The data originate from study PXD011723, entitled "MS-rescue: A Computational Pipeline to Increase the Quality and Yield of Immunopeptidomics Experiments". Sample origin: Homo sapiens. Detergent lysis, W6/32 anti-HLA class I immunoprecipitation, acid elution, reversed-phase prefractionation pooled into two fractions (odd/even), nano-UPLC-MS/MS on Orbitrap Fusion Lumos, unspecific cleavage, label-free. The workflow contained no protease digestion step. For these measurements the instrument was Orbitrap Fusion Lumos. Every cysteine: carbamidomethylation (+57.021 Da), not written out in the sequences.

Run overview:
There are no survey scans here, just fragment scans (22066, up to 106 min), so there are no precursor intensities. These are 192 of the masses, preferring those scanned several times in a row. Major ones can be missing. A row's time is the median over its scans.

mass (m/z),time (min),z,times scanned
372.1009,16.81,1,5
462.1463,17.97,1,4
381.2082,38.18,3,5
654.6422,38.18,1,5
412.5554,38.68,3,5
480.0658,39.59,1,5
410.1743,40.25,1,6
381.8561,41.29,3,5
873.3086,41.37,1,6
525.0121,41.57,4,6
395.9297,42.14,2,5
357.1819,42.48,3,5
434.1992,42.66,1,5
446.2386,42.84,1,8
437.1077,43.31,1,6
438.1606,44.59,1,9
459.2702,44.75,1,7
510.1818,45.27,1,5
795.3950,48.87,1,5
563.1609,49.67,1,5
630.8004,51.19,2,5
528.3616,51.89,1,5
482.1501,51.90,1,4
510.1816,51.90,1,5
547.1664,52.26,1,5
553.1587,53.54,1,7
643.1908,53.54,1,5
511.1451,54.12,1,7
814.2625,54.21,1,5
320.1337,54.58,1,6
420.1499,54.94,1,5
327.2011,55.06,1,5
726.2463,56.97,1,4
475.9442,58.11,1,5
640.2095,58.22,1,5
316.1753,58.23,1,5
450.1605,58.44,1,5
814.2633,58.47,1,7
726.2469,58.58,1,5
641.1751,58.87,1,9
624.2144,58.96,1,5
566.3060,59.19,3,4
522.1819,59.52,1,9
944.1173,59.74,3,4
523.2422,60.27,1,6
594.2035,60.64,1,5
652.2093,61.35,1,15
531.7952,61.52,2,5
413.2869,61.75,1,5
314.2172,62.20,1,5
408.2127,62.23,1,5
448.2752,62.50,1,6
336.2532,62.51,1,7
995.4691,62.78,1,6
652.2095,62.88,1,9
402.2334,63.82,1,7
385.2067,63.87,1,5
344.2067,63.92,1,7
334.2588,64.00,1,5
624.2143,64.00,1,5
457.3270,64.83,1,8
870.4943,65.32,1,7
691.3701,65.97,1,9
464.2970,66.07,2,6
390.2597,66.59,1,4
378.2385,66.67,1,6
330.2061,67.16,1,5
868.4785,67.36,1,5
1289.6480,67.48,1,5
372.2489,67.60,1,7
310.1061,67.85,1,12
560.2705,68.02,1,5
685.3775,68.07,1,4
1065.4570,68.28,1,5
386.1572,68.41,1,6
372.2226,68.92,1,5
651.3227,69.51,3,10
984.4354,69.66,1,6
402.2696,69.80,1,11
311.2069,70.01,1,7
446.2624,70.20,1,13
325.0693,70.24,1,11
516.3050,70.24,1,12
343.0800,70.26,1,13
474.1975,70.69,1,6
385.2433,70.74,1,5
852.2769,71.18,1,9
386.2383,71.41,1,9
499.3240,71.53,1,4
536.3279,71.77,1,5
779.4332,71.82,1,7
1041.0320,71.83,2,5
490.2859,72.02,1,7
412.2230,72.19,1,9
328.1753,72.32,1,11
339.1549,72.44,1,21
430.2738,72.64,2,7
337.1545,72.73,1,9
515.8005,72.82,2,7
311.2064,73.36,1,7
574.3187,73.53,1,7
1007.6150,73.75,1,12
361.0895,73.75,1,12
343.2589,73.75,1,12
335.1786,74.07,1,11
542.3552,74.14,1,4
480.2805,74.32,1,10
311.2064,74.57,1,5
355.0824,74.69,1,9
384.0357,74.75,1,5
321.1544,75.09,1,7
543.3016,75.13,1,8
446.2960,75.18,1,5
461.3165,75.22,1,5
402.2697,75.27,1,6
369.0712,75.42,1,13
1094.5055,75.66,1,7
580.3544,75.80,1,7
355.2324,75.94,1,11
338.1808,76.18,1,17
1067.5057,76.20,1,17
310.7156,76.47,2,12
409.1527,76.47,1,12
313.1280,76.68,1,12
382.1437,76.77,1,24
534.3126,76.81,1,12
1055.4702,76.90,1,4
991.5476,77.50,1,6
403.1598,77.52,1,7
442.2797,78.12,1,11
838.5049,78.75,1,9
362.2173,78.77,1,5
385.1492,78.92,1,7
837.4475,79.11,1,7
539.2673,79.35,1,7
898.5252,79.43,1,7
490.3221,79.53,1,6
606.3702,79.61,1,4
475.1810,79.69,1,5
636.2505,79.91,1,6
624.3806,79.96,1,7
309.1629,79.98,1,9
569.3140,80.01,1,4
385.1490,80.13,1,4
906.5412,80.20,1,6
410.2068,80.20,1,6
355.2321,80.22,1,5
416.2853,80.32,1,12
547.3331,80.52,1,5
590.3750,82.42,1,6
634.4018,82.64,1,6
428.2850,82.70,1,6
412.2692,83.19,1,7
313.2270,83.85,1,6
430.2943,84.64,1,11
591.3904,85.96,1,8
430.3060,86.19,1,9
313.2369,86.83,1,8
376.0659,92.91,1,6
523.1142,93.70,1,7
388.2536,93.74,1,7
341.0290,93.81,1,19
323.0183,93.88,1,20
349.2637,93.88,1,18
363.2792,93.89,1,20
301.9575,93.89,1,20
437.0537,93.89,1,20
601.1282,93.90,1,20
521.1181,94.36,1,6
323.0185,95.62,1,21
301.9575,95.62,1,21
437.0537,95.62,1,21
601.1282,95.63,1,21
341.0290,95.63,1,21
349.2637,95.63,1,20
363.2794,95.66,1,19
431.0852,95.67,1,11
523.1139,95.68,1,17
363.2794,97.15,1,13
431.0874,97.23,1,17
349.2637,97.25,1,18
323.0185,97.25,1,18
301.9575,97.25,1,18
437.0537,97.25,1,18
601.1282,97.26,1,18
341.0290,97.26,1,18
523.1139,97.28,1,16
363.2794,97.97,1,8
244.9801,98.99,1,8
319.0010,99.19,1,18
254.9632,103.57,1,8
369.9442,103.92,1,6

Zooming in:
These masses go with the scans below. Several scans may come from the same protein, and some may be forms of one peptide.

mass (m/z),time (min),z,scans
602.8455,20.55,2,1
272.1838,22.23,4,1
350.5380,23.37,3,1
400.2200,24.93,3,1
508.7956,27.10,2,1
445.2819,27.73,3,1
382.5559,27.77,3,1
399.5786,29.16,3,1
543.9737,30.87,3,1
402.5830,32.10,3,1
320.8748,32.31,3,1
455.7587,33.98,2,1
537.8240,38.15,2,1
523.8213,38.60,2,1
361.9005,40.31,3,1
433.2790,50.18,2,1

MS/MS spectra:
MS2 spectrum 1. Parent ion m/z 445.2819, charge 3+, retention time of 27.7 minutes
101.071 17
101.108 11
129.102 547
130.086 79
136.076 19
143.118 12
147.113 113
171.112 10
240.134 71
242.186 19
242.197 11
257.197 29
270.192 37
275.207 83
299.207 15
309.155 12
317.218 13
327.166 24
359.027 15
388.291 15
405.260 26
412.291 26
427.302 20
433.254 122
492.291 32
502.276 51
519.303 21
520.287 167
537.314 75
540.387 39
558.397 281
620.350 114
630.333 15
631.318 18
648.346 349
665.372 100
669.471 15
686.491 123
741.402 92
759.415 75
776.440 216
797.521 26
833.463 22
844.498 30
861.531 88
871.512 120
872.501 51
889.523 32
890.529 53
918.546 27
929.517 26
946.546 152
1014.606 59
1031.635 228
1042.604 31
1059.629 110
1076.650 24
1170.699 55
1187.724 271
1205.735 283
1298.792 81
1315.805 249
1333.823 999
Ions assigned: 1333.823 [precursor]; 129.102 [y1-H2O]; 648.346 [b5]; 558.397 [y5]; 1187.724 [b10]; 1031.635 [a9]; 776.440 [b6]; 520.287 [b4]; 946.546 [b8]; 686.491 [y6]; 433.254 [b3]; 871.512 [b7-H2O]; 620.350 [a5]; 147.113 [y1]; 1059.629 [b9]; 861.531 [a7]; 275.207 [y2]; 130.086 [y1-NH3]; 759.415 [b6-NH3]; 1170.699 [b10-NH3]; 872.501 [b7-NH3]; 502.276 [b4-H2O]; 270.192 [b2]; 889.523 [b7]; 492.291 [a4]; 1042.604 [b9-NH3]; 257.197 [y2-H2O]; 918.546 [a8]; 797.521 [y7-NH3]; 929.517 [b8-NH3]; 412.291 [internal-KIGI]; 405.260 [a3]; 427.302 [y4-H2O]; 242.186 [internal-KI]; 136.076 [imm Y]; 631.318 [b5-NH3]; 101.071 [imm Q]; 630.333 [b5-H2O]; 299.207 [internal-KIG]; 388.291 [y3]; 669.471 [y6-NH3]; 143.118 [internal-IG-CO]; 242.197 [a2]; 101.108 [imm K]; 171.112 [internal-IG]
Candidate sequences:
* RIYSQKIGIKK - confident

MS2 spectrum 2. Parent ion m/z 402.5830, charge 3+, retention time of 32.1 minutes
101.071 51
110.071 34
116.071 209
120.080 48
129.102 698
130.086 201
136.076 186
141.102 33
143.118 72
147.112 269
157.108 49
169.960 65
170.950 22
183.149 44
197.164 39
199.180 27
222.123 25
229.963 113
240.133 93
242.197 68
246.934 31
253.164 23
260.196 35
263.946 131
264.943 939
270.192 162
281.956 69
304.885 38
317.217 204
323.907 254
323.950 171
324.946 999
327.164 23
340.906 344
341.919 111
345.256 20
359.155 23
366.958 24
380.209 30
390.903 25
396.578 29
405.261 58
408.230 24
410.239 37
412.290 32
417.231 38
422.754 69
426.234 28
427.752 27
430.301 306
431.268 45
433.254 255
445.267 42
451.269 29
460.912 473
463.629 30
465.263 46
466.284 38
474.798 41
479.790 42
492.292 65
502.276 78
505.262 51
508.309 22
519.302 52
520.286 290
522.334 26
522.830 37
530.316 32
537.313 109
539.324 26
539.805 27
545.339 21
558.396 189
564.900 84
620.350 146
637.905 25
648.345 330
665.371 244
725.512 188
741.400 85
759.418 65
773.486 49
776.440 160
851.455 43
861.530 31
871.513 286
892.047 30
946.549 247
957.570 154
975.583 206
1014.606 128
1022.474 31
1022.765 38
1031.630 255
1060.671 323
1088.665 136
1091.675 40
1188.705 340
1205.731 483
Compared with scan 1, the neutral mass is about 128.10 Da lighter. The peaks in common include that scan's b2, b3, b4, b5, b6, b8 and y1. Moved by the same mass: that scan's y3 to 260.196 (y2 here), y5 to 430.301 (y4 here), y6 to 558.396 (y5 here).
Ions assigned: 129.102 [y1-H2O]; 1205.731 [precursor]; 648.345 [b5]; 430.301 [y4]; 520.286 [b4]; 871.513 [b7-H2O]; 147.112 [y1]; 1031.630 [y9-H2O]; 433.254 [b3]; 946.549 [b8]; 317.217 [y3]; 130.086 [y1-NH3]; 558.396 [y5]; 136.076 [imm Y]; 270.192 [b2]; 776.440 [b6]; 620.350 [a5]; 502.276 [b4-H2O]; 242.197 [a2]; 759.418 [b6-NH3]; 492.292 [a4]; 405.261 [a3]; 101.071 [imm Q]; 773.486 [y7]; 465.263 [b8-NH3²⁺]; 445.267 [b7²⁺]; 260.196 [y2]; 530.316 [b9²⁺]; 412.290 [y4-H2O]; 380.209 [b6-NH3²⁺]; 396.578 [precursor-H2O³⁺]; 253.164 [b2-NH3]
Candidate sequences:
* RIYSQKIGIK - confident

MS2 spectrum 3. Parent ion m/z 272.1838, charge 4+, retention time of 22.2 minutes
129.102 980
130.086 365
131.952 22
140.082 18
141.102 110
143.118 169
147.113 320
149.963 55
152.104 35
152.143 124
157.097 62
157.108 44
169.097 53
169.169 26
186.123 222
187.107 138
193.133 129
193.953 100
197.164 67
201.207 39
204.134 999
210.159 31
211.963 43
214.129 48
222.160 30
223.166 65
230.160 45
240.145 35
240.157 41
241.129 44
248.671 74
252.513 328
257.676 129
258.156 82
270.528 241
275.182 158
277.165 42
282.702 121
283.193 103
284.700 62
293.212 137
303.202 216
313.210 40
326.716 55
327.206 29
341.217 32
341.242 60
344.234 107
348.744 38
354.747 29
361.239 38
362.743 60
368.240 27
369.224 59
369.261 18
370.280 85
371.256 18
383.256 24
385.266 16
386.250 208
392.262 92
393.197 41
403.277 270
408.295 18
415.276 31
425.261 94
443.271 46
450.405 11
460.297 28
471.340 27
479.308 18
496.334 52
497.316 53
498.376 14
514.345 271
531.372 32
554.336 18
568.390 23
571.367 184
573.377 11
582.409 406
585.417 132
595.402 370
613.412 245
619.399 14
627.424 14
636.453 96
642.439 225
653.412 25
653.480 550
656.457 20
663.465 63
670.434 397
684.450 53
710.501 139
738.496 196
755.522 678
Ions assigned: 204.134 [y2]; 129.102 [y1-H2O]; 670.434 [b6]; 595.402 [b5-H2O]; 130.086 [y1-NH3]; 147.113 [y1]; 514.345 [b4]; 613.412 [b5]; 642.439 [a6]; 186.123 [y2-H2O]; 303.202 [y3]; 386.250 [b3]; 187.107 [y2-NH3]; 585.417 [a5]; 257.676 [b4²⁺]; 392.262 [b7²⁺]; 258.156 [b2]; 248.671 [b4-H2O²⁺]; 369.224 [b3-NH3]; 326.716 [b6-H2O²⁺]; 497.316 [b4-NH3]; 496.334 [b4-H2O]; 230.160 [a2]; 241.129 [b2-NH3]; 240.145 [b2-H2O]; 152.104 [y3²⁺]; 327.206 [b6-NH3²⁺]; 368.240 [b3-H2O]; 653.412 [b6-NH3]; 383.256 [b7-H2O²⁺]
Candidate sequences:
* RTKKVGIVGK - confident

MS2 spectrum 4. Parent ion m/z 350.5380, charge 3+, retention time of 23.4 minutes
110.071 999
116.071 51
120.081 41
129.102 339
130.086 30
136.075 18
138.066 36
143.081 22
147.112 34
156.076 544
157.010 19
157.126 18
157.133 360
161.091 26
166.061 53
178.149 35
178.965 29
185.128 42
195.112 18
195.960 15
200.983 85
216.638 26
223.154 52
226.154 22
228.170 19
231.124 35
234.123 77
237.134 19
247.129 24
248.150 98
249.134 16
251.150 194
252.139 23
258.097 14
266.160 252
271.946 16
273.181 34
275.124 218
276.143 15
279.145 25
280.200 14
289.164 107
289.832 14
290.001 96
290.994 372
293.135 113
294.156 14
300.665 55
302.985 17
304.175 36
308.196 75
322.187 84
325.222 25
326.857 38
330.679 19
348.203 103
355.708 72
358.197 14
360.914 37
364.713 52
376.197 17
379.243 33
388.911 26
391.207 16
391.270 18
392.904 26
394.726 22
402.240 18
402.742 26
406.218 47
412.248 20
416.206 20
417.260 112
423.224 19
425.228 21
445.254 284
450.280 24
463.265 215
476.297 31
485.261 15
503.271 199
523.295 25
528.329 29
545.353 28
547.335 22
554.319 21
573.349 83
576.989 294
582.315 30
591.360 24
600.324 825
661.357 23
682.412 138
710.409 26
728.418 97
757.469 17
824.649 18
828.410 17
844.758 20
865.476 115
Ions assigned: 110.071 [imm H]; 600.324 [y5]; 156.076 [y1]; 157.133 [a2]; 445.254 [internal-PPLH]; 266.160 [internal-HK]; 275.124 [y2-H2O]; 503.271 [y4]; 251.150 [internal-LH]; 865.476 [y7]; 293.135 [y2]; 289.164 [y7³⁺]; 348.203 [internal-PLH]; 728.418 [y6]; 322.187 [b3]; 308.196 [internal-PPL]; 300.665 [y5²⁺]; 223.154 [internal-LH-CO]; 364.713 [y6²⁺]; 406.218 [y3]; 185.128 [b2]; 326.857 [y8³⁺]; 138.066 [y1-H2O]; 304.175 [b3-H2O]; 379.243 [internal-LHK]; 476.297 [internal-LHKP]; 216.638 [b4-H2O²⁺]; 450.280 [b4]; 252.139 [y4²⁺]; 547.335 [b5]; 226.154 [internal-KP]; 195.112 [internal-PP]; 757.469 [b7]; 485.261 [y4-H2O]
Candidate sequences:
* ALHKPPLHH - confident

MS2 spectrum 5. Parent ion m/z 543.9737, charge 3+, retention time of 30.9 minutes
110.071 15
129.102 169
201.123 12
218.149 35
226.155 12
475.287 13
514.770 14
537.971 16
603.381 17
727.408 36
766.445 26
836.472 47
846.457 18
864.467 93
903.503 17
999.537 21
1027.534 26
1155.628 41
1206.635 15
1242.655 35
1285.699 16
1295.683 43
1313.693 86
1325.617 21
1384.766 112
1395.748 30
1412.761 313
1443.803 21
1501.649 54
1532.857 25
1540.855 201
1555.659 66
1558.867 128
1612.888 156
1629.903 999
Ions assigned: 1629.903 [precursor]; 1412.761 [b13]; 1540.855 [b14]; 1384.766 [a13]; 864.467 [b8]; 1313.693 [b12]; 836.472 [a8]; 1295.683 [b12-H2O]; 1155.628 [b10]; 727.408 [b7]; 218.149 [y2]; 1242.655 [b11]; 766.445 [y7]; 1027.534 [b9]; 1532.857 [y14]; 999.537 [a9]; 846.457 [b8-H2O]; 903.503 [y8]; 603.381 [y6]; 537.971 [precursor-H2O³⁺]; 1285.699 [a12]; 110.071 [imm H]; 475.287 [y5]; 201.123 [y2-NH3]
Candidate sequences:
* PSARTLTHYKSAVKA - confident

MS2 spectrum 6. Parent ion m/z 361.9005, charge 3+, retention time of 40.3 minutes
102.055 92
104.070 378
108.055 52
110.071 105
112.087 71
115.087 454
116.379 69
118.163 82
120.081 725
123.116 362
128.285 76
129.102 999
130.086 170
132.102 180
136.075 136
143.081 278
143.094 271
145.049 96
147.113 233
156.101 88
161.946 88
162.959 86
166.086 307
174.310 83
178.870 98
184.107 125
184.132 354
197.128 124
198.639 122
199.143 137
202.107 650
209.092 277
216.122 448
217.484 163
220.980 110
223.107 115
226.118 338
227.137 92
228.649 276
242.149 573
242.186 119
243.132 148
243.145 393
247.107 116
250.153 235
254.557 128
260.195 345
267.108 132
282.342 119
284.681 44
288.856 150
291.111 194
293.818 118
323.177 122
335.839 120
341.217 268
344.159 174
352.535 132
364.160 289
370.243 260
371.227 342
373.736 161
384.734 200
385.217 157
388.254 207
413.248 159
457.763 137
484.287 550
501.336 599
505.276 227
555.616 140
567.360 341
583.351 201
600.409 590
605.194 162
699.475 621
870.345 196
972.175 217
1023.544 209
Ions assigned: 129.102 [y1-H2O]; 699.475 [y6]; 501.336 [y4]; 600.409 [y5]; 484.287 [b5]; 115.087 [a2]; 260.195 [y2]; 371.227 [y3-NH3]; 143.081 [b2]; 341.217 [internal-VLQ]; 370.243 [y3-H2O]; 147.113 [y1]; 388.254 [y3]; 583.351 [b6]; 130.086 [y1-NH3]; 413.248 [internal-ANKV]; 385.217 [b4]; 184.107 [b4-H2O²⁺]; 242.186 [y2-H2O]
Candidate sequences:
* AANKVVLQLK - confident

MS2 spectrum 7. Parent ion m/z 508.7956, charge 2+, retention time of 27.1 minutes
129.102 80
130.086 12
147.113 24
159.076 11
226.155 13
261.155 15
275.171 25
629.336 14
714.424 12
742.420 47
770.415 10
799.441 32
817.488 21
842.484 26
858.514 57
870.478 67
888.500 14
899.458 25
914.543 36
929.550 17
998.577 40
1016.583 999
Ions assigned: 1016.583 [precursor]; 129.102 [y1-H2O]; 870.478 [b9]; 858.514 [y8]; 742.420 [b7]; 799.441 [b8]; 842.484 [a9]; 275.171 [y3]; 147.113 [y1]; 929.550 [y9]; 629.336 [b6]; 714.424 [a7]; 130.086 [y1-NH3]; 159.076 [b2]
Candidate sequences:
* SASNRIIGAK - confident

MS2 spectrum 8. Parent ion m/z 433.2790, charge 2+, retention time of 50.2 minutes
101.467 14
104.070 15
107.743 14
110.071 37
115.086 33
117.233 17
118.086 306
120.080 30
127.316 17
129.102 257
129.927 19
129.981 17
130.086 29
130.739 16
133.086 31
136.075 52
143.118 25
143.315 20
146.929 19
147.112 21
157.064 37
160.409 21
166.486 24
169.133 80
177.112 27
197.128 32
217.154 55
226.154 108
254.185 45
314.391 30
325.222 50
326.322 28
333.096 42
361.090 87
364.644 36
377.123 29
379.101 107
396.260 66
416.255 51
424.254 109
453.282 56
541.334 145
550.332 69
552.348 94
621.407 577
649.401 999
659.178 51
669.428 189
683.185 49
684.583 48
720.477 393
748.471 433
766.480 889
Ions assigned: 649.401 [b7]; 766.480 [y8]; 621.407 [a7]; 748.471 [b8]; 720.477 [a8]; 118.086 [y1]; 669.428 [y7]; 541.334 [y6]; 424.254 [internal-PIGGV]; 226.154 [internal-PK]; 169.133 [a2]; 550.332 [internal-PKPIGG]; 396.260 [internal-KPIG]; 217.154 [y2]; 325.222 [b3]; 197.128 [b2]
Candidate sequences:
* VPKPIGGVV - confident

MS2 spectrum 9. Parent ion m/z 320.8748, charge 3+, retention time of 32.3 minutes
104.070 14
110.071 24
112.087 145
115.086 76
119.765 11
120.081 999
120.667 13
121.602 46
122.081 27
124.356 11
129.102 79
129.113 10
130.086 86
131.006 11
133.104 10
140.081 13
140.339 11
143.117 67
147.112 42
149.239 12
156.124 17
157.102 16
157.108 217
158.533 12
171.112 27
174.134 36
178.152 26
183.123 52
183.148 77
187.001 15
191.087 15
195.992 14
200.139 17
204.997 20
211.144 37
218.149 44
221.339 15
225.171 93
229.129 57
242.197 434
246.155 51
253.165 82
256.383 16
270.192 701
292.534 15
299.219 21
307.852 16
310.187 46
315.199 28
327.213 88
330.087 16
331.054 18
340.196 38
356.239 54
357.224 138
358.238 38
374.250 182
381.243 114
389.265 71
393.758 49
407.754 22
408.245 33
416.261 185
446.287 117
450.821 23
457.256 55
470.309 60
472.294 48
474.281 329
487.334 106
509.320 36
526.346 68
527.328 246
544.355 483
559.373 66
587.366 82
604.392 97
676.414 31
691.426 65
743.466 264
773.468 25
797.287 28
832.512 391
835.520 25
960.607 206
Ions assigned: 120.081 [imm F]; 270.192 [b2]; 544.355 [y5]; 242.197 [a2]; 474.281 [b4]; 743.466 [b6]; 527.328 [y5-NH3]; 960.607 [precursor]; 374.250 [y3]; 112.087 [imm R-NH3]; 357.224 [y3-NH3]; 446.287 [a4]; 487.334 [y4]; 327.213 [internal-GIR]; 130.086 [y1-NH3]; 587.366 [b5]; 253.165 [b2-NH3]; 129.102 [y1-H2O]; 389.265 [a3]; 143.117 [internal-GI-CO]; 559.373 [a5]; 691.426 [y6]; 470.309 [y4-NH3]; 229.129 [b4-NH3²⁺]; 457.256 [b4-NH3]; 356.239 [y3-H2O]; 218.149 [y2]; 147.112 [y1]; 315.199 [precursor-NH3³⁺]; 171.112 [internal-GI]; 407.754 [b7²⁺]; 200.139 [y2-H2O]; 129.113 [a1]
Candidate sequences:
* RLFGIRAK - confident

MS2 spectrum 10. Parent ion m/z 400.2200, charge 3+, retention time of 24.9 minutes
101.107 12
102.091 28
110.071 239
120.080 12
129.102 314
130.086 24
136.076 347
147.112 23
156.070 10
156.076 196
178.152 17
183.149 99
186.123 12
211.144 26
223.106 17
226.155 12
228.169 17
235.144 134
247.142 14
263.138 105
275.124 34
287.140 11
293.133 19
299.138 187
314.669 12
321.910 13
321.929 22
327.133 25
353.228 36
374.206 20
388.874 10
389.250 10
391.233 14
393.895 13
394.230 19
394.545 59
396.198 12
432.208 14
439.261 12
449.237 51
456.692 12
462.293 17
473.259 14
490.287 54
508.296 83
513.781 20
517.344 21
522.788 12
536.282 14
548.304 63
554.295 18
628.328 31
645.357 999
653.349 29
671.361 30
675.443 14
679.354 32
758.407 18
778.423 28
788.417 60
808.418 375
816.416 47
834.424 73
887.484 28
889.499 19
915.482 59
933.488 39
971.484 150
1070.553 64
Ions assigned: 645.357 [y5]; 808.418 [y6]; 136.076 [imm Y]; 110.071 [imm H]; 156.076 [y1]; 299.138 [internal-YY-CO]; 971.484 [y7]; 235.144 [internal-VY-CO]; 263.138 [internal-VY]; 1070.553 [y8]; 548.304 [y4]; 394.545 [precursor-NH3³⁺]; 490.287 [internal-PVRH]; 449.237 [y3]; 353.228 [internal-PVR]; 275.124 [y2-H2O]; 628.328 [y5-NH3]; 211.144 [b2-NH3]; 327.133 [internal-YY]; 513.781 [b8-NH3²⁺]; 374.206 [b3-NH3]; 293.133 [y2]; 889.499 [b7-NH3]; 554.295 [b4]; 228.169 [b2]; 391.233 [b3]; 432.208 [y3-NH3]; 536.282 [b4-H2O]; 396.198 [y6-NH3²⁺]; 314.669 [y5-NH3²⁺]; 101.107 [a1]
Candidate sequences:
* KVYYPVRHH - confident

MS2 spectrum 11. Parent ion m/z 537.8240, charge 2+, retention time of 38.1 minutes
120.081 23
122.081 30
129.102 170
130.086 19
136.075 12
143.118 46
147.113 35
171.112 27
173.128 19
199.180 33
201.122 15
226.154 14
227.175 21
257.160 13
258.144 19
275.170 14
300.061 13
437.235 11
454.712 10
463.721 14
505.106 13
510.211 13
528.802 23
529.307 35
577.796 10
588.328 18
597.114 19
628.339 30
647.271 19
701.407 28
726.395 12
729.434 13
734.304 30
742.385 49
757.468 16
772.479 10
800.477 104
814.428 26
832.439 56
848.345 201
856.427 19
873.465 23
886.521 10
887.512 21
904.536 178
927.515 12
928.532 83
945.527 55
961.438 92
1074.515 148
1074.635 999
Ions assigned: 1074.635 [precursor]; 904.536 [y7]; 129.102 [y1-H2O]; 800.477 [b7]; 928.532 [b8]; 143.118 [a2]; 147.113 [y1]; 529.307 [precursor-NH3²⁺]; 701.407 [b6]; 171.112 [b2]; 120.081 [imm F]; 887.512 [y7-NH3]; 130.086 [y1-NH3]; 258.144 [y2-NH3]; 588.328 [b5]; 757.468 [y6]; 275.170 [y2]; 257.160 [y2-H2O]; 772.479 [a7]
Candidate sequences:
* AVFNRIVQK - confident

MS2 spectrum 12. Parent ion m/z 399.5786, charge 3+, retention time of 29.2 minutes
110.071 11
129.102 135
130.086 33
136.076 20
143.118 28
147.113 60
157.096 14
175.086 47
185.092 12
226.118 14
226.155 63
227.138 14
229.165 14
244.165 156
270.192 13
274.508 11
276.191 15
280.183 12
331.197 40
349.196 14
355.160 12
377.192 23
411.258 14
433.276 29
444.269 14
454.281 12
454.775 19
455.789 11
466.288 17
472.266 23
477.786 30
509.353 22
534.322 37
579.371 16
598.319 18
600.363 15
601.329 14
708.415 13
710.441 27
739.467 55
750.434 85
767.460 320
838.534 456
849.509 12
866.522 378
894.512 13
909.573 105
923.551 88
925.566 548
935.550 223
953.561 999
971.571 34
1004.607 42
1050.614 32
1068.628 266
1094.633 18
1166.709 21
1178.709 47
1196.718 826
Ions assigned: 953.561 [b9]; 1196.718 [precursor]; 925.566 [a9]; 838.534 [a8]; 866.522 [b8]; 767.460 [b7]; 935.550 [b9-H2O]; 244.165 [y2]; 129.102 [y1-H2O]; 750.434 [b7-NH3]; 226.155 [y2-H2O]; 147.113 [y1]; 739.467 [a7]; 331.197 [y3]; 130.086 [y1-NH3]; 1050.614 [b10]; 710.441 [b6]; 466.288 [b4-NH3]; 579.371 [b5-NH3]; 601.329 [y6]; 157.096 [y3-H2O²⁺]; 349.196 [y7-NH3²⁺]; 227.138 [y2-NH3]; 270.192 [b2]; 849.509 [b8-NH3]; 185.092 [internal-SP]
Candidate sequences:
* RIRGINGVSPK - confident

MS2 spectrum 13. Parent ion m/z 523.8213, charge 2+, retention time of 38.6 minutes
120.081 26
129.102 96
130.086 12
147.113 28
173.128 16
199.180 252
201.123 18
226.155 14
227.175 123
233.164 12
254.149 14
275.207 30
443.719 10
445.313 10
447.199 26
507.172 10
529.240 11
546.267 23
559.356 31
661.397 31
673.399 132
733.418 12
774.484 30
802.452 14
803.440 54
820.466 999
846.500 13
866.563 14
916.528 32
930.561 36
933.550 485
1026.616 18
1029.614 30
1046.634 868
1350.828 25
Ions assigned: 820.466 [y7]; 1046.634 [precursor]; 933.550 [y8]; 199.180 [a2]; 673.399 [y6]; 227.175 [b2]; 129.102 [y1-H2O]; 803.440 [y7-NH3]; 916.528 [y8-NH3]; 559.356 [y5]; 275.207 [y2]; 147.113 [y1]; 447.199 [internal-FNNA]; 120.081 [imm F]; 130.086 [y1-NH3]; 445.313 [y4]
Candidate sequences:
* ILFNNAVKK - confident

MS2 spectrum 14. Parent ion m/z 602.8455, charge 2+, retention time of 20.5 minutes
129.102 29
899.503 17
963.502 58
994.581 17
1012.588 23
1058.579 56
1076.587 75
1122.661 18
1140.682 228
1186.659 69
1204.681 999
Ions assigned: 1204.681 [precursor]; 1076.587 [y10]; 963.502 [y9]; 1058.579 [b10]; 129.102 [y1-H2O]; 1012.588 [y10-CH4SO]; 899.503 [y9-CH4SO]; 994.581 [b10-CH4SO]
Candidate sequences:
* KLSSPRGGM[Oxidation]KK - probable

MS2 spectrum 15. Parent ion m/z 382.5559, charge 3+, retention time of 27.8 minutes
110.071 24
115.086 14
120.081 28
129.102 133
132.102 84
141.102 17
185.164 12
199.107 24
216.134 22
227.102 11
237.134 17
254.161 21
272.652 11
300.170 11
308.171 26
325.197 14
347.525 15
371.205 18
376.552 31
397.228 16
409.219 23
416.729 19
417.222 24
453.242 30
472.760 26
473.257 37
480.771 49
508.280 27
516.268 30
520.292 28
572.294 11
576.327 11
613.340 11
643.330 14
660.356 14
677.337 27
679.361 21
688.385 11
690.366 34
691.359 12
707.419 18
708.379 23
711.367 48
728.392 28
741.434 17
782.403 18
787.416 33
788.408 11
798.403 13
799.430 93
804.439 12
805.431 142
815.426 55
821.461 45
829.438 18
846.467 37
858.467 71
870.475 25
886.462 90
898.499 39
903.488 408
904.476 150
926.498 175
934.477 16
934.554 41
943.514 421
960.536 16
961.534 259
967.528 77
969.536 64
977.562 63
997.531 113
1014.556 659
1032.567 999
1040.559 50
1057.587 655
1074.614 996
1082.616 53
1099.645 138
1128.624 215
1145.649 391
Ions assigned: 1074.614 [y9]; 1014.556 [b9]; 1057.587 [y9-NH3]; 1145.649 [precursor]; 997.531 [b9-NH3]; 799.430 [b7]; 886.462 [b8]; 132.102 [y1]; 858.467 [a8]; 977.562 [y8]; 480.771 [y8-NH3²⁺]; 821.461 [y7]; 376.552 [precursor-H2O³⁺]; 728.392 [internal-PRNGFR]; 120.081 [imm F]; 308.171 [b3-NH3]; 782.403 [b7-NH3]; 707.419 [y6]; 141.102 [a2]; 960.536 [y8-NH3]; 325.197 [b3]; 643.330 [b6]; 804.439 [y7-NH3]; 572.294 [internal-PRNGF]
Candidate sequences:
* APRNGFRSKL - confident

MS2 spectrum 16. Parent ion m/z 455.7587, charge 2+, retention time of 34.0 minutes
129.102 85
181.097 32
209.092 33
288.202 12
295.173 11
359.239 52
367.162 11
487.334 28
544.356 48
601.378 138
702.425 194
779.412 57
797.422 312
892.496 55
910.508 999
Ions assigned: 910.508 [precursor]; 702.425 [y7]; 601.378 [y6]; 779.412 [b8]; 359.239 [y3]; 544.356 [y5]; 209.092 [b2]; 181.097 [a2]; 487.334 [y4]; 288.202 [y2]; 367.162 [b4]
Candidate sequences:
* [Gln->pyro-Glu]-QPTGGKARL - confident

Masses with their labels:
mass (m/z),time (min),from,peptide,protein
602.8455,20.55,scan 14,KLSSPRGGM[Oxidation]KK,RPL7
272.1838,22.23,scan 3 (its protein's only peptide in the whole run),RTKKVGIVGK,RPL37A (rests on one peptide)
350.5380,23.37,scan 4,ALHKPPLHH,CPSF1
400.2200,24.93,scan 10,KVYYPVRHH,TRRAP
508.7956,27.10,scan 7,SASNRIIGAK,RPS21
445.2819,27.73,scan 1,RIYSQKIGIKK,EFL1
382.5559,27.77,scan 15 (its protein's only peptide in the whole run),APRNGFRSKL,JARID2 (rests on one peptide)
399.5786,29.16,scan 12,RIRGINGVSPK,RPL7
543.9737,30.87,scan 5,PSARTLTHYKSAVKA,ASNS
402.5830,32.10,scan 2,RIYSQKIGIK,EFL1
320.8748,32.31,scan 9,RLFGIRAK,RPL13
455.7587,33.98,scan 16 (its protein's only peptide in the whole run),[Gln->pyro-Glu]-QPTGGKARL,RPS27 (or a close relative) (rests on one peptide)
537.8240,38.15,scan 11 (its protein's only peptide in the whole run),AVFNRIVQK,B3GALNT2 (rests on one peptide)
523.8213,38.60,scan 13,ILFNNAVKK,ASNS
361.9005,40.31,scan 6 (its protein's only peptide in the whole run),AANKVVLQLK,COMMD8 (rests on one peptide)
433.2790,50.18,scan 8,VPKPIGGVV,CPSF1

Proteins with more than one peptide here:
- Scans 1 and 2: 2 peptides of Elongation factor-like GTPase 1 (EFL1, Q7Z2Z2). These scans cover residues 250-260 of its 1120 residues.
- Scans 4 and 8: 2 peptides of Cleavage and polyadenylation specificity factor subunit 1 (CPSF1, Q10570). These scans cover residues 271-279 and 683-691 of its 1443 residues.
- Scans 5 and 13: 2 peptides of Asparagine synthetase [glutamine-hydrolyzing] (ASNS, P08243). These scans cover residues 237-245 and 547-561 of its 561 residues.
- Scans 12 and 14: 2 peptides of Large ribosomal subunit protein uL30 (RPL7, P18124). These scans cover residues 94-104 and 212-222 of its 248 residues.